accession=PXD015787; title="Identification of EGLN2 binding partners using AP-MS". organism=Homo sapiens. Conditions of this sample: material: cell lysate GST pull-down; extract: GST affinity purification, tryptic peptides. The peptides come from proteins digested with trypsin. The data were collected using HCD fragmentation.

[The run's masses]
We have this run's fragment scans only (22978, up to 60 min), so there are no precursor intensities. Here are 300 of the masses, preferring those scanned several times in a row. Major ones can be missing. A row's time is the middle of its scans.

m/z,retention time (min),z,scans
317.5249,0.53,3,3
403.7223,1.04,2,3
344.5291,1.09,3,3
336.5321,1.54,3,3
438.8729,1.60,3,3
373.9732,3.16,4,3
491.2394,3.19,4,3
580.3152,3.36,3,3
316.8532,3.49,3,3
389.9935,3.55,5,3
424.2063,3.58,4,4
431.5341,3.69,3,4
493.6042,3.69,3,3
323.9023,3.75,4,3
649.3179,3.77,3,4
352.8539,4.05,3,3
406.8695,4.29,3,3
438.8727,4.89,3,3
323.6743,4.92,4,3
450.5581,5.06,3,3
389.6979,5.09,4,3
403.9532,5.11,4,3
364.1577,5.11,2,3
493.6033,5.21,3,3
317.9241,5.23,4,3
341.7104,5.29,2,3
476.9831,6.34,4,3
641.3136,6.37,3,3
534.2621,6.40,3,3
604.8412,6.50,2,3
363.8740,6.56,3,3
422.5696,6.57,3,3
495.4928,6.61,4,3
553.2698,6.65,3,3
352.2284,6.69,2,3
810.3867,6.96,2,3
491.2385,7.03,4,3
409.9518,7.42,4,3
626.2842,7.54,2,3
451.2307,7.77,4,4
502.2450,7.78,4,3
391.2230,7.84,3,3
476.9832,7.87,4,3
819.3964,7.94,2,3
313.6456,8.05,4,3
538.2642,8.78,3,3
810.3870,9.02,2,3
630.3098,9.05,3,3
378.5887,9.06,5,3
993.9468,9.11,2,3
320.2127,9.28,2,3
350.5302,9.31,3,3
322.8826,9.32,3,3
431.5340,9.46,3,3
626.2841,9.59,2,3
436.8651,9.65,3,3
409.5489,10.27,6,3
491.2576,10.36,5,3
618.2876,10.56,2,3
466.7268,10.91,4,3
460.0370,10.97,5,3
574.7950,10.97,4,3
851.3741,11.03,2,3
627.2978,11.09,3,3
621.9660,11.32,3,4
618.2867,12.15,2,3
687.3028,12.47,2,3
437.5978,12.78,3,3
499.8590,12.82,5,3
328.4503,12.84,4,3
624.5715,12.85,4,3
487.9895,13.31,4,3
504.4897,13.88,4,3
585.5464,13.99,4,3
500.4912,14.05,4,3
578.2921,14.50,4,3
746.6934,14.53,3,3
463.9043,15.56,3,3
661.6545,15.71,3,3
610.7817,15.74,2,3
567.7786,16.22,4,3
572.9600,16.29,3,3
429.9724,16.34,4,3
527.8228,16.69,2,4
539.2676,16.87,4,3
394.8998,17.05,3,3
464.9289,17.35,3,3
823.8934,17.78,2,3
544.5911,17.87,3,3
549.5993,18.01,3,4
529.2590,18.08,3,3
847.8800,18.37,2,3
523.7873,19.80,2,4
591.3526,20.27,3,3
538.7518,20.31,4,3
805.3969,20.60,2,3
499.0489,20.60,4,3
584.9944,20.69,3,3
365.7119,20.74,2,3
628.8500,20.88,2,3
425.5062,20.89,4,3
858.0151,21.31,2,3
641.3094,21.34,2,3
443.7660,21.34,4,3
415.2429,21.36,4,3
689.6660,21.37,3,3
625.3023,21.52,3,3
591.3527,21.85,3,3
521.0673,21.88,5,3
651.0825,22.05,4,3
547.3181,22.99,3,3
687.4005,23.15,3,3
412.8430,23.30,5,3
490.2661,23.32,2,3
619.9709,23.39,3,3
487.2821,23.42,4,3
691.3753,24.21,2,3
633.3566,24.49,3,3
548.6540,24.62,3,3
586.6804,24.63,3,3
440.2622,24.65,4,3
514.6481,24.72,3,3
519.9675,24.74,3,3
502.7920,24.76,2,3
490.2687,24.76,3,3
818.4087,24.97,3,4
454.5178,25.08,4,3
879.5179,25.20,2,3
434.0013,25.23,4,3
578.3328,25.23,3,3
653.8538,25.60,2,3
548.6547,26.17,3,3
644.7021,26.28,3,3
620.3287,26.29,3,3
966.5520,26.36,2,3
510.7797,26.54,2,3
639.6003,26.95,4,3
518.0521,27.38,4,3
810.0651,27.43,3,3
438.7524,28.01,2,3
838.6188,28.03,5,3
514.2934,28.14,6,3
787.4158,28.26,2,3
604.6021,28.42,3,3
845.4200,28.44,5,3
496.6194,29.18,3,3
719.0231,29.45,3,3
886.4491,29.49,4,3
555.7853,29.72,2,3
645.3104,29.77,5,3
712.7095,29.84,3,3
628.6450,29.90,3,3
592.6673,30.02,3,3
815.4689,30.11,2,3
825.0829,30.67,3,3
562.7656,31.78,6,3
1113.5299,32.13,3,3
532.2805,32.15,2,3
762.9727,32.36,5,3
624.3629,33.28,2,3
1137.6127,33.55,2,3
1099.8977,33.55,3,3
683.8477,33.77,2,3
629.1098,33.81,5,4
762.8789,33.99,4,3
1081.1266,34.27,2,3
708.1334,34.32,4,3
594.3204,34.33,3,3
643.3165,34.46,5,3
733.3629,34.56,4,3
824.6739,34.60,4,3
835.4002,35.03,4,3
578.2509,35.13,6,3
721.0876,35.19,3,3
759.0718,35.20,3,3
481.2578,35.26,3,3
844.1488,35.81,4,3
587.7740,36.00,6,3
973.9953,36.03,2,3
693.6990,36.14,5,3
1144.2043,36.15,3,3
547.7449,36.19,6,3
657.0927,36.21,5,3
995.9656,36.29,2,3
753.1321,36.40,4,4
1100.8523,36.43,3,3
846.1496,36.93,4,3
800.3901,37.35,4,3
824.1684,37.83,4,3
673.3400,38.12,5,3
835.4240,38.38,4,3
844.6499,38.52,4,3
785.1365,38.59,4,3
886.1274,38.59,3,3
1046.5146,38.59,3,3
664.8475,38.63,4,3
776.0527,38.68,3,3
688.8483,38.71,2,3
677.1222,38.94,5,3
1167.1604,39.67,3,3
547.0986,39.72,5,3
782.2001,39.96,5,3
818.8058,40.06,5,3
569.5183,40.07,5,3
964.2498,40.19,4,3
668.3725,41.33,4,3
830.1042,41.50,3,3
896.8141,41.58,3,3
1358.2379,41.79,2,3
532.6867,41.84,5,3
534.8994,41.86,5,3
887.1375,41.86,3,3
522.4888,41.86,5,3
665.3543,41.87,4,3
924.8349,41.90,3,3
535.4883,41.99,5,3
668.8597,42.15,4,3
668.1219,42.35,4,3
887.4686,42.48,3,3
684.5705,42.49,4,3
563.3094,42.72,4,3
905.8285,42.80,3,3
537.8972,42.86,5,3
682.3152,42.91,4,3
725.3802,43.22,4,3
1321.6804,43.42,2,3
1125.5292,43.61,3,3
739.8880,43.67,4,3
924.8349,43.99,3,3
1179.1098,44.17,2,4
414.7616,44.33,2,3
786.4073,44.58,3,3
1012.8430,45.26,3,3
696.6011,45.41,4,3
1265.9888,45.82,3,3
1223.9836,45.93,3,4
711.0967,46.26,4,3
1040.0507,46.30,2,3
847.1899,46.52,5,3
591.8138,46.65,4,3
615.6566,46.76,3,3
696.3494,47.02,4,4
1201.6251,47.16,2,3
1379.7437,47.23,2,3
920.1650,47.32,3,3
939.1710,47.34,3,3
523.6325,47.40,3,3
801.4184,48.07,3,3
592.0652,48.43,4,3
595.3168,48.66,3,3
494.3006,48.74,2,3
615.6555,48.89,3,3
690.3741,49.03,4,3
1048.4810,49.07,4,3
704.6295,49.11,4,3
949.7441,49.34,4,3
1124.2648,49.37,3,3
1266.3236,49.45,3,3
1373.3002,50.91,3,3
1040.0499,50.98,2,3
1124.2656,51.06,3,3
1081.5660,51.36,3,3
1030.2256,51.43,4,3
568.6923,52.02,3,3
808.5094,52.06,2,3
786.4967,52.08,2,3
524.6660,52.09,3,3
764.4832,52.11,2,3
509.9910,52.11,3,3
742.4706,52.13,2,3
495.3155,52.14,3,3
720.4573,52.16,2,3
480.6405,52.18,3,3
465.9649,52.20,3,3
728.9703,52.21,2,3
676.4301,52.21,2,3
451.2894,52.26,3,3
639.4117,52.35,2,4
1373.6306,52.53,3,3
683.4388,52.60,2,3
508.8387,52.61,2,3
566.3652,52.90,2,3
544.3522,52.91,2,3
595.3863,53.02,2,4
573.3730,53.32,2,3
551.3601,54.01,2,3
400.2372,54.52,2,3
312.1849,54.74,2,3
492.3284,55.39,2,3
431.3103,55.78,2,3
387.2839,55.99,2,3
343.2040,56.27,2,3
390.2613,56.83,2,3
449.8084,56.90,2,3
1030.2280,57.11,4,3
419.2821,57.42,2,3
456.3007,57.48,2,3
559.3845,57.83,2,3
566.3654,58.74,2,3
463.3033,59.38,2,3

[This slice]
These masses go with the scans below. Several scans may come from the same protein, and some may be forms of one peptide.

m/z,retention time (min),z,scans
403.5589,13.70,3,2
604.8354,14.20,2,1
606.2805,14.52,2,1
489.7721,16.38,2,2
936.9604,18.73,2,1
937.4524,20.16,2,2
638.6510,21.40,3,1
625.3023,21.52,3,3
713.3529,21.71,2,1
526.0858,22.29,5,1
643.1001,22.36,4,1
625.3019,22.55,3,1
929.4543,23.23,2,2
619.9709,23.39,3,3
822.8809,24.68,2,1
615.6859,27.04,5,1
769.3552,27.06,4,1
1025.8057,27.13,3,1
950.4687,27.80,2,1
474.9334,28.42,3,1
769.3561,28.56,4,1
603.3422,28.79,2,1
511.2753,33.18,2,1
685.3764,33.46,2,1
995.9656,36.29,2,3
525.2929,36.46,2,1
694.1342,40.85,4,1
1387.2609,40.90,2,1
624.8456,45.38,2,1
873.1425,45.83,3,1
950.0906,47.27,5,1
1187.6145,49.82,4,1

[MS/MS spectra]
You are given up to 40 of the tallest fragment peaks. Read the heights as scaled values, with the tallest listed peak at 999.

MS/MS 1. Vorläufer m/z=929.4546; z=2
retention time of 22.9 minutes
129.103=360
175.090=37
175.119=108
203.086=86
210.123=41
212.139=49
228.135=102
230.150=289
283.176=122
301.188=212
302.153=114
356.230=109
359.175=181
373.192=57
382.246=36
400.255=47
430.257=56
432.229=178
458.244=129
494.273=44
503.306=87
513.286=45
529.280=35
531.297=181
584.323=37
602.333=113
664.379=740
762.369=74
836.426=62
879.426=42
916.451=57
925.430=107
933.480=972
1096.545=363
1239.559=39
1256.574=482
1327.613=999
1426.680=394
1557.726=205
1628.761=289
ID: TKAMVAC[Carbamidomethyl]YPGN[Deamidated]GLGYVR
P(correct): 0.98
Protein: Prolyl hydroxylase EGLN2 (EGLN2, Q96KS0)
Peaks accounted for: {"internal AM-CO": 175.09, "y1": 175.12, "internal AM": 203.09, "b2-H2O": 212.14, "internal GLG": 228.14, "b2": 230.15, "b3-H2O": 283.18, "b3": 301.19, "internal AMV": 302.15, "internal AMVA": 373.19, "b4": 432.23, "y4": 494.27, "a5": 503.31, "b5-H2O": 513.29, "b5": 531.30, "b6-H2O": 584.32, "b6": 602.33, "y6": 664.38, "b7": 762.37, "y8": 836.43, "y9-NH3": 916.45, "b8": 925.43, "y9": 933.48, "y10": 1096.55, "y11-NH3": 1239.56, "y11": 1256.57, "y12": 1327.61, "y13": 1426.68, "y14": 1557.73, "y15": 1628.76}

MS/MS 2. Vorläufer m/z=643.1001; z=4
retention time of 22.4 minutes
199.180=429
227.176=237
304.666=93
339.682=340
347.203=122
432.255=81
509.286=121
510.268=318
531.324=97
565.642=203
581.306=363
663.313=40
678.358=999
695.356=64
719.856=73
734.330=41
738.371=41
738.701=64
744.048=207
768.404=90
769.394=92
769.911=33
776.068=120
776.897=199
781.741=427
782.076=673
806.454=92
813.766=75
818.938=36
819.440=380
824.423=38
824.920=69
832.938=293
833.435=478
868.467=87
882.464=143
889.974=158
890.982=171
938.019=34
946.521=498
ID: LLIFWSDRRNPHEVKPAYATR
P(correct): 0.99
Protein: Prolyl hydroxylase EGLN2 (EGLN2, Q96KS0)
Peaks accounted for: {"a2": 199.18, "b2": 227.18, "y6++": 339.68, "y3": 347.20, "y4": 510.27, "y14+++": 565.64, "y5": 581.31, "y6": 678.36, "y18+++": 744.05, "y13++": 769.91, "y19+++": 781.74, "y19+++ 13C": 782.08, "y7": 806.45, "y20+++": 819.44, "b13-NH3++": 824.42, "b13-NH3++ 13C": 824.92, "b13++": 832.94, "b13++ 13C": 833.44, "b14++": 882.46, "b15++": 946.52}

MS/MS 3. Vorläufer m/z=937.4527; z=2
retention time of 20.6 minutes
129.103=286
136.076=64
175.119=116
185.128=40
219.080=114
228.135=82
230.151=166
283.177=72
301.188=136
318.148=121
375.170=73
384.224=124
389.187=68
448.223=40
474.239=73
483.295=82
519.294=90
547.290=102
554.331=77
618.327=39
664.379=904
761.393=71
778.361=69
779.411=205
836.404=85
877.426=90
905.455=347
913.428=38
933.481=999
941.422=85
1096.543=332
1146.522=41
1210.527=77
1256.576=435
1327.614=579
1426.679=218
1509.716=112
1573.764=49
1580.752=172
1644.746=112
Relative to scan 1, this peptide measures about 16.00 Da heavier. Recurring here: that scan's b3, y1, y6, y9, y10, y11, y12 and y13. Shifted by that mass: scan 1's b4 to 448.22, b5 to 547.29, b6 to 618.33, b7 to 778.36, b8 to 941.42.
ID: TKAM[Oxidation]VAC[Carbamidomethyl]YPGN[Deamidated]GLGYVR
P(correct): 0.99
Protein: Prolyl hydroxylase EGLN2 (EGLN2, Q96KS0)
Peaks accounted for: {"imm(Y)": 136.08, "y1": 175.12, "internal AM[Oxidation]": 219.08, "internal GLG": 228.14, "b2": 230.15, "b3-H2O": 283.18, "b3": 301.19, "internal AM[Oxidation]V": 318.15, "b4-CH4SO": 384.22, "internal AM[Oxidation]VA": 389.19, "b4": 448.22, "b5-CH4SO": 483.30, "a5": 519.29, "b5": 547.29, "b6-CH4SO": 554.33, "b6": 618.33, "y6": 664.38, "b7": 778.36, "y7": 779.41, "b8-CH4SO": 877.43, "precursor-CH4SO++": 905.46, "a8": 913.43, "y9": 933.48, "b8": 941.42, "y10": 1096.54, "b11-CH4SO": 1146.52, "b11": 1210.53, "y11": 1256.58, "y12": 1327.61, "y13": 1426.68, "y14-CH4SO": 1509.72, "y15-CH4SO": 1580.75, "y15": 1644.75}

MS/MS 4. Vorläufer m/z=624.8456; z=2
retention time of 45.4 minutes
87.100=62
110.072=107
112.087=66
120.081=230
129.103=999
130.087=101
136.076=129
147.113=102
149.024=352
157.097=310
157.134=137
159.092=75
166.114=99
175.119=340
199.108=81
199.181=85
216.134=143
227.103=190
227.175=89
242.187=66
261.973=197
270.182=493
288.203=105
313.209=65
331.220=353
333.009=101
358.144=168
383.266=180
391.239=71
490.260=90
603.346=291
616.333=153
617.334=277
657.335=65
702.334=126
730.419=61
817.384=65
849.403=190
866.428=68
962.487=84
ID: [Carbamyl]-LLIFWSDRR
P(correct): 0.90
Protein: Prolyl hydroxylase EGLN2 (EGLN2, Q96KS0)
Peaks accounted for: {"imm(R-NH3)": 112.09, "imm(F)": 120.08, "a1": 129.10, "b1": 157.10, "imm(W)": 159.09, "y1": 175.12, "internal LI-CO": 199.18, "internal LI": 227.18, "a2": 242.19, "b2": 270.18, "y2-H2O": 313.21, "y2": 331.22, "b3": 383.27, "y7++": 490.26, "precursor-NH3++": 616.33, "y5-NH3": 702.33, "y6-NH3": 849.40, "y6": 866.43, "y7-NH3": 962.49}

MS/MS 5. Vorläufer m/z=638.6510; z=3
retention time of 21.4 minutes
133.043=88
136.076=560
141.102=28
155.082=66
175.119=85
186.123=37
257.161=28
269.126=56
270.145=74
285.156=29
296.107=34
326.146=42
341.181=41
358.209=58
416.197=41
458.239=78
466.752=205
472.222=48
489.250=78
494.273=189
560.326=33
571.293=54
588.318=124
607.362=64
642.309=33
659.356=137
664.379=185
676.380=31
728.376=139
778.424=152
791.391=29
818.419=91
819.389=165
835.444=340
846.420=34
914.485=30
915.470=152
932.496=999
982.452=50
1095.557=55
Compared with scan 1, this peptide measures about 56.04 Da heavier. The peaks in common include scan 1's y1, y4 and y6.
ID: [Carbamidomethyl]-TKAMVAC[Carbamidomethyl]YPGNGLGYVR
P(correct): 0.60
Next best: TK[Carbamidomethyl]AMVAC[Carbamidomethyl]YPGNGLGYVR - 0.15
The site of the modification is ambiguous.
Protein: Prolyl hydroxylase EGLN2 (EGLN2, Q96KS0), if the peptide is right
Peaks accounted for (best match): {"imm(C(cam))": 133.04, "imm(Y)": 136.08, "internal PG": 155.08, "y1": 175.12, "y2-NH3": 257.16, "internal PGN": 269.13, "b2-NH3": 270.15, "internal NGL": 285.16, "internal PGNG": 326.15, "b3-NH3": 341.18, "b3": 358.21, "y9-NH3++": 458.24, "y9++": 466.75, "b4-NH3": 472.22, "b4": 489.25, "y4": 494.27, "a5": 560.33, "b5-NH3": 571.29, "b5": 588.32, "y5": 607.36, "b6": 659.36, "y6": 664.38, "y7": 778.42, "a7": 791.39, "y8-NH3": 818.42, "b7": 819.39, "y8": 835.44, "y9-NH3": 915.47, "y9": 932.50, "b8": 982.45, "y10": 1095.56}

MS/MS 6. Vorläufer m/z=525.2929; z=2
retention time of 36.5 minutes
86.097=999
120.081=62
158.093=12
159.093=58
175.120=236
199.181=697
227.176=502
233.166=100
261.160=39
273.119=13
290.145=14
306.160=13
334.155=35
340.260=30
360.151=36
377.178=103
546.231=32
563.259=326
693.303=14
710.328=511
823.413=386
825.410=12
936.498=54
ID: LLIFWSDR
P(correct): 0.99
Protein: Prolyl hydroxylase EGLN2 (EGLN2, Q96KS0)
Peaks accounted for: {"imm(L/I)": 86.10, "imm(F)": 120.08, "y1-NH3": 158.09, "imm(W)": 159.09, "y1": 175.12, "a2": 199.18, "b2": 227.18, "internal IF-CO": 233.17, "internal IF": 261.16, "y2-NH3": 273.12, "y2": 290.15, "internal FW-CO": 306.16, "internal FW": 334.16, "b3": 340.26, "y3-NH3": 360.15, "y3": 377.18, "y4-NH3": 546.23, "y4": 563.26, "y5-NH3": 693.30, "y5": 710.33, "y6": 823.41, "y7": 936.50}

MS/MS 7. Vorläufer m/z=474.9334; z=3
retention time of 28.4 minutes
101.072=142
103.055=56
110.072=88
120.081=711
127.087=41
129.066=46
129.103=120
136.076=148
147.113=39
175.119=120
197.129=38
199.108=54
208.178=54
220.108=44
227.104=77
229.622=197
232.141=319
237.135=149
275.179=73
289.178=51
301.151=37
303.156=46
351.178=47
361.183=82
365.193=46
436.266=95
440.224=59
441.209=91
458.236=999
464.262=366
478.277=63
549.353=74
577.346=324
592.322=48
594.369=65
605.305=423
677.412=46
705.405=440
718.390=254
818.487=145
ID: VHGGLLQIFPEGR
P(correct): 0.99
Protein: Prolyl hydroxylase EGLN2 (EGLN2, Q96KS0)
Peaks accounted for: {"imm(Q)": 101.07, "imm(H)": 110.07, "imm(F)": 120.08, "y1": 175.12, "internal PE-CO": 199.11, "internal PE": 227.10, "y4++": 229.62, "y2": 232.14, "b2": 237.14, "b6++": 289.18, "y5++": 303.16, "b4": 351.18, "y3": 361.18, "internal HGGL": 365.19, "a5": 436.27, "y4-H2O": 440.22, "y4-NH3": 441.21, "y4": 458.24, "b5": 464.26, "a6": 549.35, "b6": 577.35, "y5": 605.31, "a7": 677.41, "b7": 705.41, "y6": 718.39, "b8": 818.49}

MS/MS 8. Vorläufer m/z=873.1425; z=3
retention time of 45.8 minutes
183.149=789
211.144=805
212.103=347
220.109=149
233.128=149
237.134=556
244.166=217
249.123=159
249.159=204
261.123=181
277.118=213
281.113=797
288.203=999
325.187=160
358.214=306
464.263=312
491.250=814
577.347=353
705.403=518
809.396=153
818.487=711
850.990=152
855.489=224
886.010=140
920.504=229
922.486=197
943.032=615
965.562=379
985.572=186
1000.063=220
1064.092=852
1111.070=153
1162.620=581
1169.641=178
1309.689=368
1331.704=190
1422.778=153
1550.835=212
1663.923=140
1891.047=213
Compared with scan 7, the neutral mass is about 1194.63 Da heavier. Shared peaks include that scan's b2, b5, b6, b7 and b8.
ID: VHGGLLQIFPEGRPVVANIEPLFD
P(correct): 0.90
Protein: Prolyl hydroxylase EGLN2 (EGLN2, Q96KS0)
Peaks accounted for: {"internal PL-CO": 183.15, "internal PL": 211.14, "b2": 237.13, "y2": 281.11, "internal IFP": 358.21, "b5": 464.26, "y4": 491.25, "b6": 577.35, "b7": 705.40, "b8": 818.49, "b17++": 886.01, "b18++": 943.03, "b9": 965.56, "b20++": 1064.09}

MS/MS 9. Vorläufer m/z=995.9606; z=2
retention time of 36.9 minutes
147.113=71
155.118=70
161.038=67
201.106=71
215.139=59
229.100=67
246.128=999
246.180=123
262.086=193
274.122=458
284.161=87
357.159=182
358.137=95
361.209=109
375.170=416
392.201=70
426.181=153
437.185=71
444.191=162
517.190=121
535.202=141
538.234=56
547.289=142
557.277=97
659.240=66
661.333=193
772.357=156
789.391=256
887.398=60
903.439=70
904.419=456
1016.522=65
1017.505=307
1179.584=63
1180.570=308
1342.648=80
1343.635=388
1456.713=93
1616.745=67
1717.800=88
ID: C[Carbamidomethyl]ITC[Carbamidomethyl]IYYLN[Deamidated]QNWDVK
P(correct): 0.98
Protein: Prolyl hydroxylase EGLN2 (EGLN2, Q96KS0)
Peaks accounted for: {"y1": 147.11, "internal IT": 215.14, "a2": 246.13, "y2": 246.18, "internal TC[Carbamidomethyl]": 262.09, "b2": 274.12, "b3-H2O": 357.16, "internal N[Deamidated]QN": 358.14, "y3": 361.21, "b3": 375.17, "internal C[Carbamidomethyl]IY": 437.19, "b4-H2O": 517.19, "b4": 535.20, "internal TC[Carbamidomethyl]IY": 538.23, "y4": 547.29, "y5": 661.33, "y6": 789.39, "y7-NH3": 887.40, "y7": 904.42, "y8": 1017.51, "y9": 1180.57, "y10": 1343.64, "y11": 1456.71, "y12": 1616.75, "y13": 1717.80}

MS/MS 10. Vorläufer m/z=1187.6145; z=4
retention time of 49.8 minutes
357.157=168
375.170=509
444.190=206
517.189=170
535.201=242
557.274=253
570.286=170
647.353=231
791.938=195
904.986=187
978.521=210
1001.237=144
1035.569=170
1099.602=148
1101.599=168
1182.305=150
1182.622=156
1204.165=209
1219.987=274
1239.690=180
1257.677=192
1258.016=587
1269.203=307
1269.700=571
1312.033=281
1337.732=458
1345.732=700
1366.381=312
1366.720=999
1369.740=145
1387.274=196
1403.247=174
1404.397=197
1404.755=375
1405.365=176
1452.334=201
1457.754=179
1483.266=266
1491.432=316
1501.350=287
ID: C[Carbamidomethyl]ITC[Carbamidomethyl]IYYLNQNWDVKVHGGLLQIFPEGRPVVANIEPLFDR as its M+3 isotope
P(correct): 0.85
Protein: Prolyl hydroxylase EGLN2 (EGLN2, Q96KS0)
Peaks accounted for: {"b3-H2O": 357.16, "b3": 375.17, "b4-H2O": 517.19, "b4": 535.20, "y5": 647.35, "y14++": 791.94, "y16++": 904.99, "y17++": 978.52, "y32+++": 1219.99, "y33+++": 1257.68, "y33+++ 13C": 1258.02, "y23++": 1269.20, "y23++ 13C": 1269.70, "y34+++": 1312.03, "y24++": 1337.73, "y35+++": 1366.38, "y35+++ 13C": 1366.72, "y12": 1369.74, "y25++": 1387.27}

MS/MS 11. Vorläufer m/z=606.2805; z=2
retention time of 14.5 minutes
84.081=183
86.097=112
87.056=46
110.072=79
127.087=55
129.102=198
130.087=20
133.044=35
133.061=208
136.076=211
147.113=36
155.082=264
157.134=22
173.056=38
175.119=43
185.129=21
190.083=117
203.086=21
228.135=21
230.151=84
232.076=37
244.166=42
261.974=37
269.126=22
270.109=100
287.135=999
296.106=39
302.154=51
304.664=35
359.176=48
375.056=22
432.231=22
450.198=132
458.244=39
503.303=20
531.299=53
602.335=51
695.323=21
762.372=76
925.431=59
Compared with scan 1, this peptide measures about 646.35 Da lighter. Recurring here: scan 1's b2, b4, b5, b6, b7 and b8. Moved by the same mass: that scan's y8 to 190.08 (y2 here), y9 to 287.14 (y3 here), y10 to 450.20 (y4 here).
ID: TKAMVAC[Carbamidomethyl]YPGN
P(correct): 0.99
Protein: Prolyl hydroxylase EGLN2 (EGLN2, Q96KS0) (or a close relative)
Peaks accounted for: {"imm(K-NH3)": 84.08, "imm(N)": 87.06, "internal PG-CO": 127.09, "imm(C(cam))": 133.04, "y1": 133.06, "imm(Y)": 136.08, "internal PG": 155.08, "y2-NH3": 173.06, "y2": 190.08, "internal AM": 203.09, "b2": 230.15, "internal AC[Carbamidomethyl]": 232.08, "y3-H2O": 269.13, "y3-NH3": 270.11, "y3": 287.14, "internal AMV": 302.15, "b4": 432.23, "y4": 450.20, "a5": 503.30, "b5": 531.30, "b6": 602.34, "b7": 762.37, "b8": 925.43}

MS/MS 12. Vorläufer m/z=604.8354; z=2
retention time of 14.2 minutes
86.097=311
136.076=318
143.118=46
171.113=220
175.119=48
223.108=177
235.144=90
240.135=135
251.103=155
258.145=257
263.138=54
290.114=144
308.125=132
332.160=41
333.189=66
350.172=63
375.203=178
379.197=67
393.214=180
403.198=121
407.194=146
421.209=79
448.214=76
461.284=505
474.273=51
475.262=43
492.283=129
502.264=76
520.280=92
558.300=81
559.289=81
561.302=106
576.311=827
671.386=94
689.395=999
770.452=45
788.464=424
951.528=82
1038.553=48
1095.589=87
ID: LGSYVIN[Deamidated]GRTK
P(correct): 0.98
Protein: Prolyl hydroxylase EGLN2 (EGLN2, Q96KS0)
Peaks accounted for: {"imm(L/I)": 86.10, "imm(Y)": 136.08, "a2": 143.12, "b2": 171.11, "internal SY-CO": 223.11, "internal YV-CO": 235.14, "b3-H2O": 240.14, "internal SY": 251.10, "b3": 258.15, "internal YV": 263.14, "internal GSY-H2O": 290.11, "internal GSY": 308.13, "internal SYV-H2O": 332.16, "internal SYV": 350.17, "a4": 393.21, "b4-H2O": 403.20, "internal GSYV": 407.19, "b4": 421.21, "y4": 461.28, "a5": 492.28, "b5-H2O": 502.26, "b5": 520.28, "y5-H2O": 558.30, "y5-NH3": 559.29, "y5": 576.31, "y6-H2O": 671.39, "y6": 689.40, "y7-H2O": 770.45, "y7": 788.46, "y8": 951.53, "y9": 1038.55, "y10": 1095.59}

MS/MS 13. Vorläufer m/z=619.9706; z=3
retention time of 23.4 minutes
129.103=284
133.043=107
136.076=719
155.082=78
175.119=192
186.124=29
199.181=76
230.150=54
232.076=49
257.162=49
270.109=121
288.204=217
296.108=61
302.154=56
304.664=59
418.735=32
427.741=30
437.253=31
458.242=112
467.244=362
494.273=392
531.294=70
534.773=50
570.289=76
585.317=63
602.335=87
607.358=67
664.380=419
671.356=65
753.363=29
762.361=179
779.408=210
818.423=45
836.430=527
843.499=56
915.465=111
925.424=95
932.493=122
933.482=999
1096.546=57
Same neutral mass as scan 1, at another charge and at about the same time. Recurring here: scan 1's b7, b8, y1, y4, y6, y8, y9 and y10.
ID: TKAMVAC[Carbamidomethyl]YPGN[Deamidated]GLGYVR
P(correct): 0.98
Protein: Prolyl hydroxylase EGLN2 (EGLN2, Q96KS0)
Peaks accounted for: {"imm(C(cam))": 133.04, "imm(Y)": 136.08, "internal PG": 155.08, "y1": 175.12, "b2": 230.15, "internal AC[Carbamidomethyl]": 232.08, "y2-NH3": 257.16, "internal PGN[Deamidated]": 270.11, "internal AMV": 302.15, "y3": 437.25, "y9++": 467.24, "y4": 494.27, "b5": 531.29, "b6": 602.34, "y5": 607.36, "y6": 664.38, "b7": 762.36, "y7": 779.41, "y8": 836.43, "b8": 925.42, "y9": 933.48, "y10": 1096.55}

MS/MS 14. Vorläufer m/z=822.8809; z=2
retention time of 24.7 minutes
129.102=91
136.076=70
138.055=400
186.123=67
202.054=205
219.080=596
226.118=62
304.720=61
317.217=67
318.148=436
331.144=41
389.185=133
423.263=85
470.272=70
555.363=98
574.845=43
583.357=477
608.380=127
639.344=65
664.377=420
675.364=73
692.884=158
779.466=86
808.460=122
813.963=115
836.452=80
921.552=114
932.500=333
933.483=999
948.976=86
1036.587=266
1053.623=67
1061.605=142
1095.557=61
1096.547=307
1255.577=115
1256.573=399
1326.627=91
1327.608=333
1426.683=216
Against scan 3, the neutral mass is about 229.14 Da lighter. Recurring here: that scan's y6, y9, y10, y11, y12 and y13. Shifted by that mass: that scan's b4 to 219.08 (b2 here), b5 to 318.15 (b3 here), b6 to 389.19 (b4 here).
ID: AM[Oxidation]VAC[Carbamidomethyl]YPGN[Deamidated]GLGYVR
P(correct): 0.90
Protein: Prolyl hydroxylase EGLN2 (EGLN2, Q96KS0)
Peaks accounted for: {"imm(Y)": 136.08, "b2": 219.08, "b3": 318.15, "internal VAC[Carbamidomethyl]": 331.14, "b4": 389.19, "y6": 664.38, "y9": 933.48, "y10": 1096.55, "y11": 1256.57, "y12": 1327.61, "y13": 1426.68}

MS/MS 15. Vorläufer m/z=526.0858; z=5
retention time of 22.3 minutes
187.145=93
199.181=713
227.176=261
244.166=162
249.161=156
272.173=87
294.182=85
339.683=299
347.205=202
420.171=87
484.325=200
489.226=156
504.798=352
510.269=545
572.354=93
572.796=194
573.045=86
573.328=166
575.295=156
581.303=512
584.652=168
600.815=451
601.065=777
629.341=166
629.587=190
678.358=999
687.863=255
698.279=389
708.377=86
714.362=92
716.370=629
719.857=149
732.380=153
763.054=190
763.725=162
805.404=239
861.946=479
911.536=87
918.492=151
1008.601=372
ID: LLIFWSDRRNPHEVK[Carbamidomethyl]PAYATR
P(correct): 0.15
Next best: LLIFWSDRRNPH[Carbamidomethyl]EVKPAYATR - 0.10; LLIFWSD[Carbamidomethyl]RRNPHEVKPAYATR - 0.05; LLIFWSDRRNPHE[Carbamidomethyl]VKPAYATR - 0.05
The site of the modification is ambiguous.
Protein: Prolyl hydroxylase EGLN2 (EGLN2, Q96KS0), if the peptide is right
Peaks accounted for (best match): {"a2": 199.18, "b2": 227.18, "y6++": 339.68, "y3": 347.21, "y4": 510.27, "y5": 581.30, "y14+++": 584.65, "y6": 678.36, "y18+++": 763.05}

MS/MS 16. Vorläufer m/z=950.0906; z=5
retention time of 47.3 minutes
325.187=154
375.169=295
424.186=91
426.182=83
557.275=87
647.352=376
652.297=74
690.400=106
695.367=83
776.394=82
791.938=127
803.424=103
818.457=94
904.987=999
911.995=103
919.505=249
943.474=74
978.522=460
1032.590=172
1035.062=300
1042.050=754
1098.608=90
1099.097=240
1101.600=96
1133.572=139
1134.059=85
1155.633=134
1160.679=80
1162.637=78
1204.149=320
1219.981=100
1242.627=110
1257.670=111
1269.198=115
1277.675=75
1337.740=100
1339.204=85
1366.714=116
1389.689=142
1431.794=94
ID: C[Carbamidomethyl]ITC[Carbamidomethyl]IYYLNQNWDVKVHGGLLQIFPEGRPVVANIEPLFDR as its M+2 isotope
P(correct): 0.80
Protein: Prolyl hydroxylase EGLN2 (EGLN2, Q96KS0), if the peptide is right
Peaks accounted for: {"b3": 375.17, "y5": 647.35, "y6": 776.39, "y14++": 791.94, "y16++": 904.99, "y17++": 978.52, "y18++": 1035.06, "y19++": 1099.10, "y20++": 1155.63, "y32+++": 1219.98, "y33+++": 1257.67, "y23++": 1269.20, "y24++": 1337.74}

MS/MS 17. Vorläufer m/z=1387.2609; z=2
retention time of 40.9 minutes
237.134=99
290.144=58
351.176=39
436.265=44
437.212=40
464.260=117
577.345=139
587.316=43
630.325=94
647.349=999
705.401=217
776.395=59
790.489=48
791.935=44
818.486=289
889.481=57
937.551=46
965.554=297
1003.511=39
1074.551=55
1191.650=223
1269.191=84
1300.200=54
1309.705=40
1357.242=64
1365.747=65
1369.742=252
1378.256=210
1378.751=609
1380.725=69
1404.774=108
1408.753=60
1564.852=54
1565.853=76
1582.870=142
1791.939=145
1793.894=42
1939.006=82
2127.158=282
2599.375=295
Compared with scan 8, the neutral mass is about 156.10 Da heavier. Recurring here: scan 8's b2, b5, b6, b7, b8 and b9. Shifted by that mass: that scan's y2 to 437.21 (y3 here), y4 to 647.35 (y5 here).
ID: VHGGLLQIFPEGRPVVANIEPLFDR
P(correct): 0.99
Protein: Prolyl hydroxylase EGLN2 (EGLN2, Q96KS0)
Peaks accounted for: {"b2": 237.13, "y2": 290.14, "b4": 351.18, "a5": 436.27, "y3": 437.21, "b5": 464.26, "b6": 577.35, "y5-NH3": 630.33, "y5": 647.35, "b7": 705.40, "y6": 776.40, "a8": 790.49, "y14++": 791.94, "b8": 818.49, "y7": 889.48, "b9": 965.55, "y8": 1003.51, "y9": 1074.55, "b11": 1191.65, "y23++": 1269.19, "b24++": 1300.20, "y12": 1369.74, "precursor-H2O++": 1378.26, "precursor-NH3++": 1378.75, "b13": 1404.77, "y14-H2O": 1564.85, "y14-H2O 13C": 1565.85, "y14": 1582.87, "y16-NH3": 1791.94, "y17-NH3": 1939.01, "b20": 2127.16, "b24": 2599.38}

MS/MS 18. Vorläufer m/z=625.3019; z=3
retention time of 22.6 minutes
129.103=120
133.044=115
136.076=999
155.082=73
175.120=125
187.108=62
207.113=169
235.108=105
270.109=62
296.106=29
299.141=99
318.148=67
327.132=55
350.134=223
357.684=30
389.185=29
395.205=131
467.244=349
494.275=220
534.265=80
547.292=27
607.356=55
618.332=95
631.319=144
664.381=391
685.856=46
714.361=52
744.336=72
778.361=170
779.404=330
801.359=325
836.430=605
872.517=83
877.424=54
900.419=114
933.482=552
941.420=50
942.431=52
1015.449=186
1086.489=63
The same neutral mass as scan 3, at another charge, but 2 min later. Recurring here: scan 3's b5, b6, b7, b8, y1, y6, y7 and y9.
ID: TKAM[Oxidation]VAC[Carbamidomethyl]YPGN[Deamidated]GLGYVR
P(correct): 0.99
Protein: Prolyl hydroxylase EGLN2 (EGLN2, Q96KS0)
Peaks accounted for: {"imm(C(cam))": 133.04, "imm(Y)": 136.08, "internal PG": 155.08, "y1": 175.12, "internal PGN[Deamidated]": 270.11, "internal AM[Oxidation]V": 318.15, "internal PGN[Deamidated]G": 327.13, "internal AM[Oxidation]VA": 389.19, "y9++": 467.24, "y4": 494.28, "b5": 547.29, "y5": 607.36, "b6": 618.33, "y6": 664.38, "b7-CH4SO": 714.36, "b7": 778.36, "y7": 779.40, "y8": 836.43, "b8-CH4SO": 877.42, "y9": 933.48, "b8": 941.42, "b8 13C": 942.43}

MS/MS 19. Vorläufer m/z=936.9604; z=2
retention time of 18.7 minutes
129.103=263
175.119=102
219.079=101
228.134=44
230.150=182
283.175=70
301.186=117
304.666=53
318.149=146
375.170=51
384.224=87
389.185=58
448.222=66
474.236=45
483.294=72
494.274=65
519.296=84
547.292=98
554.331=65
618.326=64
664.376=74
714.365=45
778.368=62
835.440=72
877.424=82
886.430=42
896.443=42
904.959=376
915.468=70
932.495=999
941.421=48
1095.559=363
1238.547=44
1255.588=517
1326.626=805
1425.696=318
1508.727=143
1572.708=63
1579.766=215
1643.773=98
Compared with scan 18, this peptide measures about 0.98 Da lighter. The peaks in common include scan 18's b5, b6, b8, y1, y4 and y6. Moved by the same mass: that scan's y8 to 835.44, y9 to 932.50.
ID: TKAM[Oxidation]VAC[Carbamidomethyl]YPGNGLGYVR
P(correct): 0.99
Protein: Prolyl hydroxylase EGLN2 (EGLN2, Q96KS0)
Peaks accounted for: {"y1": 175.12, "internal AM[Oxidation]": 219.08, "internal GLG": 228.13, "b2": 230.15, "b3-H2O": 283.18, "b3": 301.19, "internal AM[Oxidation]V": 318.15, "b4-CH4SO": 384.22, "internal AM[Oxidation]VA": 389.19, "b4": 448.22, "b5-CH4SO": 483.29, "y4": 494.27, "a5": 519.30, "b5": 547.29, "b6-CH4SO": 554.33, "b6": 618.33, "y6": 664.38, "b7-CH4SO": 714.37, "y8": 835.44, "b8-CH4SO": 877.42, "y16++": 886.43, "precursor-CH4SO++": 904.96, "y9-NH3": 915.47, "y9": 932.50, "b8": 941.42, "y10": 1095.56, "y11": 1255.59, "y12": 1326.63, "y13": 1425.70, "y14-CH4SO": 1508.73, "y15-CH4SO": 1579.77, "y15": 1643.77}

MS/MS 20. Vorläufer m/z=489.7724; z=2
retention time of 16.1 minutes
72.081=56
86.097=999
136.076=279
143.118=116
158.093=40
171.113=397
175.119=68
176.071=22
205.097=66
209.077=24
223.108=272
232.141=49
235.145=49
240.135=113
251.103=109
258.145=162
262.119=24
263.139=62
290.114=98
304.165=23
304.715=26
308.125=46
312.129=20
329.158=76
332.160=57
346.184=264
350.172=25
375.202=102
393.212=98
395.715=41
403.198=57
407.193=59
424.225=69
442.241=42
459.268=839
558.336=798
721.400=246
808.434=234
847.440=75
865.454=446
Compared with scan 12, this peptide measures about 230.13 Da lighter. Recurring here: that scan's b2 and b3. Shifted by that mass: that scan's y5 to 346.18 (y3 here), y6 to 459.27 (y4 here), y7 to 558.34 (y5 here), y8 to 721.40 (y6 here), y9 to 808.43 (y7 here).
ID: LGSYVINGR
P(correct): 0.99
Protein: Prolyl hydroxylase EGLN2 (EGLN2, Q96KS0)
Peaks accounted for: {"imm(V)": 72.08, "imm(L/I)": 86.10, "imm(Y)": 136.08, "a2": 143.12, "y1-NH3": 158.09, "b2": 171.11, "y1": 175.12, "internal SY-CO": 223.11, "y2": 232.14, "internal YV-CO": 235.15, "b3-H2O": 240.14, "internal SY": 251.10, "b3": 258.15, "internal YV": 263.14, "internal GSY-H2O": 290.11, "internal GSY": 308.13, "y3-NH3": 329.16, "internal SYV-H2O": 332.16, "y3": 346.18, "internal SYV": 350.17, "y7-H2O++": 395.72, "b4-H2O": 403.20, "internal GSYV": 407.19, "y8-H2O++": 424.23, "y4-NH3": 442.24, "y4": 459.27, "y5": 558.34, "y6": 721.40, "y7": 808.43, "y8-H2O": 847.44, "y8": 865.45}

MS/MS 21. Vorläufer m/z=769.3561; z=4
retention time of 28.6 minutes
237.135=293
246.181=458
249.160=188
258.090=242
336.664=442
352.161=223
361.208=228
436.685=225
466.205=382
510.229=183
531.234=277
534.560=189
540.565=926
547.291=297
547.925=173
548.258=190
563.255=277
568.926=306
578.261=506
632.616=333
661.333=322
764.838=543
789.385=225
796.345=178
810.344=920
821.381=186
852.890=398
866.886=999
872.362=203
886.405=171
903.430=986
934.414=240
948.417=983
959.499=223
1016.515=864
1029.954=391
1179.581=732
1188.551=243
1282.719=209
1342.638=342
Relative to scan 9, this peptide measures about 1083.49 Da heavier. The peaks in common include scan 9's y2, y3, y4, y5 and y6.
ID: HVDNPHGDGRC[Carbamidomethyl]ITC[Carbamidomethyl]IYYLNQNWDVK
P(correct): 0.99
Protein: Prolyl hydroxylase EGLN2 (EGLN2, Q96KS0)
Peaks accounted for: {"b2": 237.14, "y2": 246.18, "b3": 352.16, "y3": 361.21, "b8++": 436.69, "b4": 466.21, "b14+++": 540.57, "y4": 547.29, "b5": 563.26, "b15+++": 578.26, "b16+++": 632.62, "y5": 661.33, "y6": 789.39, "b14++": 810.34, "b15++": 866.89, "b8": 872.36, "y7-NH3": 886.41, "y7": 903.43, "b16++": 948.42, "y8": 1016.52, "b17++": 1029.95, "y9": 1179.58, "y10": 1342.64}

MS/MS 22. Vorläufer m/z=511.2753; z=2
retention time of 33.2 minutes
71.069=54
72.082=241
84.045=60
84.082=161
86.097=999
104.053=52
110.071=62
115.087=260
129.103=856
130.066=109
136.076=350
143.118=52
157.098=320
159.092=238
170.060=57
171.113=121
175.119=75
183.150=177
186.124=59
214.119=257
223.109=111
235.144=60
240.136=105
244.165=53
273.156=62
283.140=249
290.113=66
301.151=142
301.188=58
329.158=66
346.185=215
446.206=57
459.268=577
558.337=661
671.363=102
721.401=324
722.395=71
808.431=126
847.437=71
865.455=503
Compared with scan 20, this peptide measures about 43.01 Da heavier. The peaks in common include that scan's y1, y3, y4, y5, y6, y7 and y8. Shifted by that mass: scan 20's b2 to 214.12, b3 to 301.15.
ID: [Carbamyl]-LGSYVINGR
P(correct): 0.90
Protein: Prolyl hydroxylase EGLN2 (EGLN2, Q96KS0)
Peaks accounted for: {"imm(V)": 72.08, "imm(L/I)": 86.10, "a1": 129.10, "imm(Y)": 136.08, "b1": 157.10, "y1": 175.12, "a2": 186.12, "b2": 214.12, "a3": 273.16, "b3-H2O": 283.14, "b3": 301.15, "y3-NH3": 329.16, "y3": 346.19, "b4-H2O": 446.21, "y4": 459.27, "y5": 558.34, "y6": 721.40, "y7": 808.43, "b8": 847.44, "y8": 865.46}

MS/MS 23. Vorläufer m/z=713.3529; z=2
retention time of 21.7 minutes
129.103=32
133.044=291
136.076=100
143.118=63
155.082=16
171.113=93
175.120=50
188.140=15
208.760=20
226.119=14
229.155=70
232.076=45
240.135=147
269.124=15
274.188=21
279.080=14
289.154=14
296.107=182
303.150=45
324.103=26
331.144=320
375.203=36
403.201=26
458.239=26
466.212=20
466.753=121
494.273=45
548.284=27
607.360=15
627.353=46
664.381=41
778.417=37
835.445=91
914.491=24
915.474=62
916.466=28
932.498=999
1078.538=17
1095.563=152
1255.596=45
Against scan 13, the neutral mass is about 432.20 Da lighter. Shared peaks include scan 13's y1, y4, y5 and y6.
ID: VAC[Carbamidomethyl]YPGNGLGYVR
P(correct): 0.99
Protein: Prolyl hydroxylase EGLN2 (EGLN2, Q96KS0)
Peaks accounted for: {"imm(C(cam))": 133.04, "imm(Y)": 136.08, "a2": 143.12, "internal PG": 155.08, "b2": 171.11, "y1": 175.12, "internal AC[Carbamidomethyl]": 232.08, "internal PGN": 269.12, "y2": 274.19, "internal C[Carbamidomethyl]Y-CO": 296.11, "a3": 303.15, "internal C[Carbamidomethyl]Y": 324.10, "b3": 331.14, "y9-NH3++": 458.24, "y9++": 466.75, "y4": 494.27, "y10++": 548.28, "y5": 607.36, "y6": 664.38, "y7": 778.42, "y8": 835.45, "y9-NH3": 915.47, "y9": 932.50, "y10-NH3": 1078.54, "y10": 1095.56, "y11": 1255.60}

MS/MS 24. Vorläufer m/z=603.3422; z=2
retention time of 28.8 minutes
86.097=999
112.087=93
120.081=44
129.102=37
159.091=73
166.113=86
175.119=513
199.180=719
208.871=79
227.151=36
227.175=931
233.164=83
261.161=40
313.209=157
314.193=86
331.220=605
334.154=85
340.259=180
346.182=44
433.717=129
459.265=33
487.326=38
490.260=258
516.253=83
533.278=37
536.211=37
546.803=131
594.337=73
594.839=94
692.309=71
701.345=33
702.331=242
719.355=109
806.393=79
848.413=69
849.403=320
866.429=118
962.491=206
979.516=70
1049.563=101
Compared with scan 4, the neutral mass is about 43.01 Da lighter. The peaks in common include scan 4's y1, y2, y6 and y7++. Moved by the same mass: that scan's b2 to 227.18, b3 to 340.26.
ID: LLIFWSDRR
P(correct): 0.99
Protein: Prolyl hydroxylase EGLN2 (EGLN2, Q96KS0)
Peaks accounted for: {"imm(L/I)": 86.10, "imm(R-NH3)": 112.09, "imm(F)": 120.08, "imm(W)": 159.09, "y1": 175.12, "a2": 199.18, "b2": 227.18, "internal IF-CO": 233.16, "internal IF": 261.16, "y2-H2O": 313.21, "y2-NH3": 314.19, "y2": 331.22, "internal FW": 334.15, "b3": 340.26, "y6++": 433.72, "b4": 487.33, "y7++": 490.26, "y4-NH3": 516.25, "y4": 533.28, "internal FWSD": 536.21, "y8++": 546.80, "precursor-H2O++": 594.34, "precursor-H2O++ 13C": 594.84, "y5-H2O": 701.35, "y5-NH3": 702.33, "y5": 719.36, "y6-H2O": 848.41, "y6-NH3": 849.40, "y6": 866.43, "y7-NH3": 962.49, "y7": 979.52}

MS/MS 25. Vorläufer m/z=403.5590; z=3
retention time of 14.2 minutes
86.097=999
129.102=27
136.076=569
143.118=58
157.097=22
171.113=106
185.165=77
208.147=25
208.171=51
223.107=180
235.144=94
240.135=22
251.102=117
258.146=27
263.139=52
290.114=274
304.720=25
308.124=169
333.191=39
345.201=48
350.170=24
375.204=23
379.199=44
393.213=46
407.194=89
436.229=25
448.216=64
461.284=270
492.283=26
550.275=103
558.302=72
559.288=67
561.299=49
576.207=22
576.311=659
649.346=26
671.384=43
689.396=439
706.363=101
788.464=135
The same neutral mass as scan 12, at another charge and at about the same time. The peaks in common include that scan's b2, b3, y4, y5, y6 and y7.
ID: LGSYVIN[Deamidated]GRTK
P(correct): 0.99
Protein: Prolyl hydroxylase EGLN2 (EGLN2, Q96KS0)
Peaks accounted for: {"imm(L/I)": 86.10, "y1-H2O": 129.10, "imm(Y)": 136.08, "a2": 143.12, "b2": 171.11, "internal SY-CO": 223.11, "internal YV-CO": 235.14, "b3-H2O": 240.14, "internal SY": 251.10, "b3": 258.15, "internal YV": 263.14, "internal GSY-H2O": 290.11, "internal GSY": 308.12, "y6++": 345.20, "internal SYV": 350.17, "internal GSYV": 407.19, "y4": 461.28, "y5-H2O": 558.30, "y5-NH3": 559.29, "y5": 576.31, "y6-H2O": 671.38, "y6": 689.40, "y7": 788.46}

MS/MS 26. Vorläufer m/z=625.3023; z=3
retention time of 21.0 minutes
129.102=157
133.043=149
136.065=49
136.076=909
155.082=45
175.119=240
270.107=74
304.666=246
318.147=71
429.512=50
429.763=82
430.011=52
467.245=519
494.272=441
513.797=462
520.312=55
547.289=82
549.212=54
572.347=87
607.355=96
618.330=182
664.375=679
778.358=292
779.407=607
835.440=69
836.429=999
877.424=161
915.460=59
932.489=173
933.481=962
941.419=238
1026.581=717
The same precursor as scan 18, but 2 min earlier. The peaks in common include scan 18's y1, y4, y5, y6, y7, y8, y9 and y9++.
ID: TKAM[Oxidation]VAC[Carbamidomethyl]YPGN[Deamidated]GLGYVR
P(correct): 0.98
Protein: Prolyl hydroxylase EGLN2 (EGLN2, Q96KS0)
Peaks accounted for: {"imm(C(cam))": 133.04, "imm(Y)": 136.08, "internal PG": 155.08, "y1": 175.12, "internal PGN[Deamidated]": 270.11, "internal AM[Oxidation]V": 318.15, "y9++": 467.25, "y4": 494.27, "b5": 547.29, "y5": 607.36, "b6": 618.33, "y6": 664.38, "b7": 778.36, "y7": 779.41, "y8": 836.43, "b8-CH4SO": 877.42, "y9": 933.48, "b8": 941.42}

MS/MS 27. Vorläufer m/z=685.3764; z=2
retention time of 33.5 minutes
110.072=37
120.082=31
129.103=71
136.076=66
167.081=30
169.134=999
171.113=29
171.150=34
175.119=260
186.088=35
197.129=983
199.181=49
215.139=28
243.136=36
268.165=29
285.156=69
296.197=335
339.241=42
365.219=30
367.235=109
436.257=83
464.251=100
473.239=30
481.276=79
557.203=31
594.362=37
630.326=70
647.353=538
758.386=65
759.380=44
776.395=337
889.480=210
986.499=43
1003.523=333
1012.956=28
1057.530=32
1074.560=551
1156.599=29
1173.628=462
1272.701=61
Compared with scan 17, this peptide measures about 1403.77 Da lighter. The peaks in common include scan 17's y5, y6, y7, y8 and y9.
ID: PVVANIEPLFDR
P(correct): 0.99
Protein: Prolyl hydroxylase EGLN2 (EGLN2, Q96KS0)
Peaks accounted for: {"imm(F)": 120.08, "a2": 169.13, "internal VA": 171.11, "y1": 175.12, "internal AN": 186.09, "b2": 197.13, "internal IE-CO": 215.14, "internal IE": 243.14, "internal VAN": 285.16, "b3": 296.20, "a4": 339.24, "b4": 367.24, "b5-NH3": 464.25, "internal PLFD": 473.24, "b5": 481.28, "b6": 594.36, "y5-NH3": 630.33, "y5": 647.35, "y6-H2O": 758.39, "y6": 776.40, "y7": 889.48, "y8-NH3": 986.50, "y8": 1003.52, "y9-NH3": 1057.53, "y9": 1074.56, "y10-NH3": 1156.60, "y10": 1173.63, "y11": 1272.70}

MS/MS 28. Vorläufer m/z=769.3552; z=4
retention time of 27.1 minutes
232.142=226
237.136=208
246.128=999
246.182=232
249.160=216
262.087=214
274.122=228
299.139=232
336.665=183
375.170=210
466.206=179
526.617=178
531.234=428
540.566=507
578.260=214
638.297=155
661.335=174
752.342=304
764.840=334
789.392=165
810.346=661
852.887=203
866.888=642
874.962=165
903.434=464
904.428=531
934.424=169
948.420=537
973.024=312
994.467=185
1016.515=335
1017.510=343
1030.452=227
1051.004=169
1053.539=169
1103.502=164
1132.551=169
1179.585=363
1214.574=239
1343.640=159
The same precursor as scan 21. Recurring here: scan 21's b15+++, b16++, y2, y5, y6, y7, y8 and y9.
ID: HVDNPHGDGRC[Carbamidomethyl]ITC[Carbamidomethyl]IYYLNQNWDVK
P(correct): 0.90
Protein: Prolyl hydroxylase EGLN2 (EGLN2, Q96KS0)
Peaks accounted for: {"b2": 237.14, "internal C[Carbamidomethyl]I-CO": 246.13, "y2": 246.18, "internal TC[Carbamidomethyl]": 262.09, "internal C[Carbamidomethyl]I": 274.12, "internal C[Carbamidomethyl]IT": 375.17, "b4": 466.21, "b14+++": 540.57, "b15+++": 578.26, "y5": 661.34, "y6": 789.39, "b14++": 810.35, "b15++": 866.89, "y7": 903.43, "b16++": 948.42, "y8": 1016.52, "y8 13C": 1017.51, "y9": 1179.59}

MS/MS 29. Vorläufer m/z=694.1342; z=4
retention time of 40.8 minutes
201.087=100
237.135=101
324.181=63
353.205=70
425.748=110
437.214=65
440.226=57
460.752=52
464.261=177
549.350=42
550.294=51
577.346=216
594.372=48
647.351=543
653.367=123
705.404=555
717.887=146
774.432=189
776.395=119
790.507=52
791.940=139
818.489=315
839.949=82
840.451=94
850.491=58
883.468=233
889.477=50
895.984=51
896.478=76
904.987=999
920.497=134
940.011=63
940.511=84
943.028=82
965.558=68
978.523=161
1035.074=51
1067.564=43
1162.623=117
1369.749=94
Same neutral mass as scan 17, at another charge and at about the same time. The peaks in common include that scan's b8, b9, y3, y5, y6, y7, y12 and y14++.
ID: VHGGLLQIFPEGRPVVANIEPLFDR
P(correct): 0.99
Protein: Prolyl hydroxylase EGLN2 (EGLN2, Q96KS0)
Peaks accounted for: {"b2": 237.14, "y5++": 324.18, "b7++": 353.21, "y3": 437.21, "internal PEGR": 440.23, "b5": 464.26, "a6": 549.35, "y4": 550.29, "b6": 577.35, "y5": 647.35, "b7": 705.40, "y6": 776.40, "y14++": 791.94, "b8": 818.49, "b16++": 850.49, "y7": 889.48, "y16-H2O++": 895.98, "y16-NH3++": 896.48, "y16++": 904.99, "b18++": 943.03, "b9": 965.56, "y17++": 978.52, "y12": 1369.75}

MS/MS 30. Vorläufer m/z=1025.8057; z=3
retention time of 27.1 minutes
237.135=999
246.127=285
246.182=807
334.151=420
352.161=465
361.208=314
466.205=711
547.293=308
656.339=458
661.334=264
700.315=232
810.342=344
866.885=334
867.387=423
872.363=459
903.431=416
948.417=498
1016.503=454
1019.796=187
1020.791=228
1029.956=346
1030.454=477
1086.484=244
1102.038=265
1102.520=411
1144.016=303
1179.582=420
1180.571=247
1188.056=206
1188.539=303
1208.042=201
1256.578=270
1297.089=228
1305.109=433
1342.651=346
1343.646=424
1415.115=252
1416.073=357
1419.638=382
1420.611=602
ID: HVDNPHGDGRC[Carbamidomethyl]ITC[Carbamidomethyl]IYYLNQNWDVK as its M+1 isotope
P(correct): 0.99
Protein: Prolyl hydroxylase EGLN2 (EGLN2, Q96KS0)
Peaks accounted for: {"b2": 237.14, "y2": 246.18, "b3-H2O": 334.15, "b3": 352.16, "y3": 361.21, "b4": 466.21, "y4": 547.29, "y5": 661.33, "b6": 700.32, "b14++": 810.34, "b15++": 866.89, "b15++ 13C": 867.39, "b8": 872.36, "y7": 903.43, "b16++": 948.42, "precursor-NH3+++": 1019.80, "b17++": 1029.96, "b17++ 13C": 1030.45, "b18++": 1086.48, "y9": 1179.58, "y19++": 1188.06, "y20++": 1256.58, "y21++": 1305.11, "y10": 1342.65, "y10 13C": 1343.65, "b23++": 1415.12, "y23++": 1419.64}

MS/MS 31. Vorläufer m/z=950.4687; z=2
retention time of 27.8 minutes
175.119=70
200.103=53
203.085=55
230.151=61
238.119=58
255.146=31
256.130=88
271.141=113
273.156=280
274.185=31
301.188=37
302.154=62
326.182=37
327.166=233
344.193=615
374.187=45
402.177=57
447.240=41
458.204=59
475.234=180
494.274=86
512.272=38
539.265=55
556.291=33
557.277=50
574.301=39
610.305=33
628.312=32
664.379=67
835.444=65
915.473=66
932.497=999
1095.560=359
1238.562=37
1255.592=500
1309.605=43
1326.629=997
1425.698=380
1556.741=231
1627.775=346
Relative to scan 19, the neutral mass is about 27.02 Da heavier. Shared peaks include scan 19's y4, y6, y8, y9, y10, y11, y12 and y13. Moved by the same mass: scan 19's b4 to 475.23, b5 to 574.30.
ID: TK[Carbamyl]AMVAC[Carbamidomethyl]YPGNGLGYVR
P(correct): 0.85
Next best: [Carbamyl]-TKAMVAC[Carbamidomethyl]YPGNGLGYVR - 0.05
The site of the modification is ambiguous.
Protein: Prolyl hydroxylase EGLN2 (EGLN2, Q96KS0)
Peaks accounted for (best match): {"y1": 175.12, "internal AM": 203.09, "b2-H2O": 255.15, "b2-NH3": 256.13, "b2": 273.16, "y2": 274.19, "internal AMV": 302.15, "b3-H2O": 326.18, "b3-NH3": 327.17, "b3": 344.19, "internal K[Carbamyl]AM": 374.19, "a4": 447.24, "b4-NH3": 458.20, "b4": 475.23, "y4": 494.27, "b5-H2O": 556.29, "b5-NH3": 557.28, "b5": 574.30, "b6-NH3": 628.31, "y6": 664.38, "y8": 835.44, "y9-NH3": 915.47, "y9": 932.50, "y10": 1095.56, "y11-NH3": 1238.56, "y11": 1255.59, "y12-NH3": 1309.61, "y12": 1326.63, "y13": 1425.70, "y14": 1556.74, "y15": 1627.78}

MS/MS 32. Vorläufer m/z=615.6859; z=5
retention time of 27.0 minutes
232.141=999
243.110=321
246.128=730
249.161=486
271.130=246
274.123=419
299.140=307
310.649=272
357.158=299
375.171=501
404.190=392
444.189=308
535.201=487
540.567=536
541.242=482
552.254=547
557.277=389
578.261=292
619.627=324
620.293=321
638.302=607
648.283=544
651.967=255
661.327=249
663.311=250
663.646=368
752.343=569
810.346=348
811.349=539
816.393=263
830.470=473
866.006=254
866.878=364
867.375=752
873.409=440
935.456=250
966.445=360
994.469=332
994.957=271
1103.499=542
The same neutral mass as scan 28, in a different charge state and at about the same time. Shared peaks include that scan's b14++, b14+++, b15+++ and y5.
ID: HVDNPHGDGRC[Carbamidomethyl]ITC[Carbamidomethyl]IYYLNQNWDVK
P(correct): 0.60
Protein: Prolyl hydroxylase EGLN2 (EGLN2, Q96KS0), if the peptide is right
Peaks accounted for: {"b14+++": 540.57, "b15+++": 578.26, "y5": 661.33, "y10-NH3++": 663.31, "b14++": 810.35}

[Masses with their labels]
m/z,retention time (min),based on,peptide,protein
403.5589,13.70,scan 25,LGSYVIN[Deamidated]GRTK,EGLN2
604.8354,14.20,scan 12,LGSYVIN[Deamidated]GRTK,EGLN2
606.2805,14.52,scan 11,TKAMVAC[Carbamidomethyl]YPGN,EGLN2 (or a close relative)
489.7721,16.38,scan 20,LGSYVINGR,EGLN2
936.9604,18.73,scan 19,TKAM[Oxidation]VAC[Carbamidomethyl]YPGNGLGYVR,EGLN2
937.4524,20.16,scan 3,TKAM[Oxidation]VAC[Carbamidomethyl]YPGN[Deamidated]GLGYVR,EGLN2
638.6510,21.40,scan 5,[Carbamidomethyl]-TKAMVAC[Carbamidomethyl]YPGNGLGYVR (uncertain),"EGLN2, if the peptide is right"
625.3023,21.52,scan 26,TKAM[Oxidation]VAC[Carbamidomethyl]YPGN[Deamidated]GLGYVR,EGLN2
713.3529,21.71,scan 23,VAC[Carbamidomethyl]YPGNGLGYVR,EGLN2
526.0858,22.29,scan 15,LLIFWSDRRNPHEVK[Carbamidomethyl]PAYATR (only a guess),"EGLN2, if the peptide is right"
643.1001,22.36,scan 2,LLIFWSDRRNPHEVKPAYATR,EGLN2
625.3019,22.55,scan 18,TKAM[Oxidation]VAC[Carbamidomethyl]YPGN[Deamidated]GLGYVR,EGLN2
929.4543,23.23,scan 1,TKAMVAC[Carbamidomethyl]YPGN[Deamidated]GLGYVR,EGLN2
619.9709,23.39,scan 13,TKAMVAC[Carbamidomethyl]YPGN[Deamidated]GLGYVR,EGLN2
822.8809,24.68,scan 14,AM[Oxidation]VAC[Carbamidomethyl]YPGN[Deamidated]GLGYVR,EGLN2
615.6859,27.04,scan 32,HVDNPHGDGRC[Carbamidomethyl]ITC[Carbamidomethyl]IYYLNQNWDVK (uncertain),"EGLN2, if the peptide is right"
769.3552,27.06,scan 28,HVDNPHGDGRC[Carbamidomethyl]ITC[Carbamidomethyl]IYYLNQNWDVK,EGLN2
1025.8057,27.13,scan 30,HVDNPHGDGRC[Carbamidomethyl]ITC[Carbamidomethyl]IYYLNQNWDVK as its M+1 isotope,EGLN2
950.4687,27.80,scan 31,TK[Carbamyl]AMVAC[Carbamidomethyl]YPGNGLGYVR (site uncertain),EGLN2
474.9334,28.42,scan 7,VHGGLLQIFPEGR,EGLN2
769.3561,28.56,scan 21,HVDNPHGDGRC[Carbamidomethyl]ITC[Carbamidomethyl]IYYLNQNWDVK,EGLN2
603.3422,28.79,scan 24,LLIFWSDRR,EGLN2
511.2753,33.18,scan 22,[Carbamyl]-LGSYVINGR,EGLN2
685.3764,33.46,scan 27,PVVANIEPLFDR,EGLN2
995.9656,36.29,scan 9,C[Carbamidomethyl]ITC[Carbamidomethyl]IYYLN[Deamidated]QNWDVK,EGLN2
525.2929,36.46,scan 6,LLIFWSDR,EGLN2
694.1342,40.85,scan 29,VHGGLLQIFPEGRPVVANIEPLFDR,EGLN2
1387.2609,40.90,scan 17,VHGGLLQIFPEGRPVVANIEPLFDR,EGLN2
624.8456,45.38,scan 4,[Carbamyl]-LLIFWSDRR,EGLN2
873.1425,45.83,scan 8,VHGGLLQIFPEGRPVVANIEPLFD,EGLN2
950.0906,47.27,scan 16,C[Carbamidomethyl]ITC[Carbamidomethyl]IYYLNQNWDVKVHGGLLQIFPEGRPVVANIEPLFDR as its M+2 isotope (uncertain),"EGLN2, if the peptide is right"
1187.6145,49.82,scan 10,C[Carbamidomethyl]ITC[Carbamidomethyl]IYYLNQNWDVKVHGGLLQIFPEGRPVVANIEPLFDR as its M+3 isotope,EGLN2

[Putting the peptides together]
- Scans 1, 2, 3, 4, 6, 7, 8, 9, 10, 11, 12, 13, 14, 17, 18, 19, 20, 21, 22, 23, 24, 25, 26, 27, 28, 29, 30 and 31: 16 peptides of Prolyl hydroxylase EGLN2 (EGLN2, Q96KS0). These scans cover residues 271-367 of its 407 residues. 1 of the peptides could also come from a close relative. Scans 5, 15, 16 and 32 may belong here too.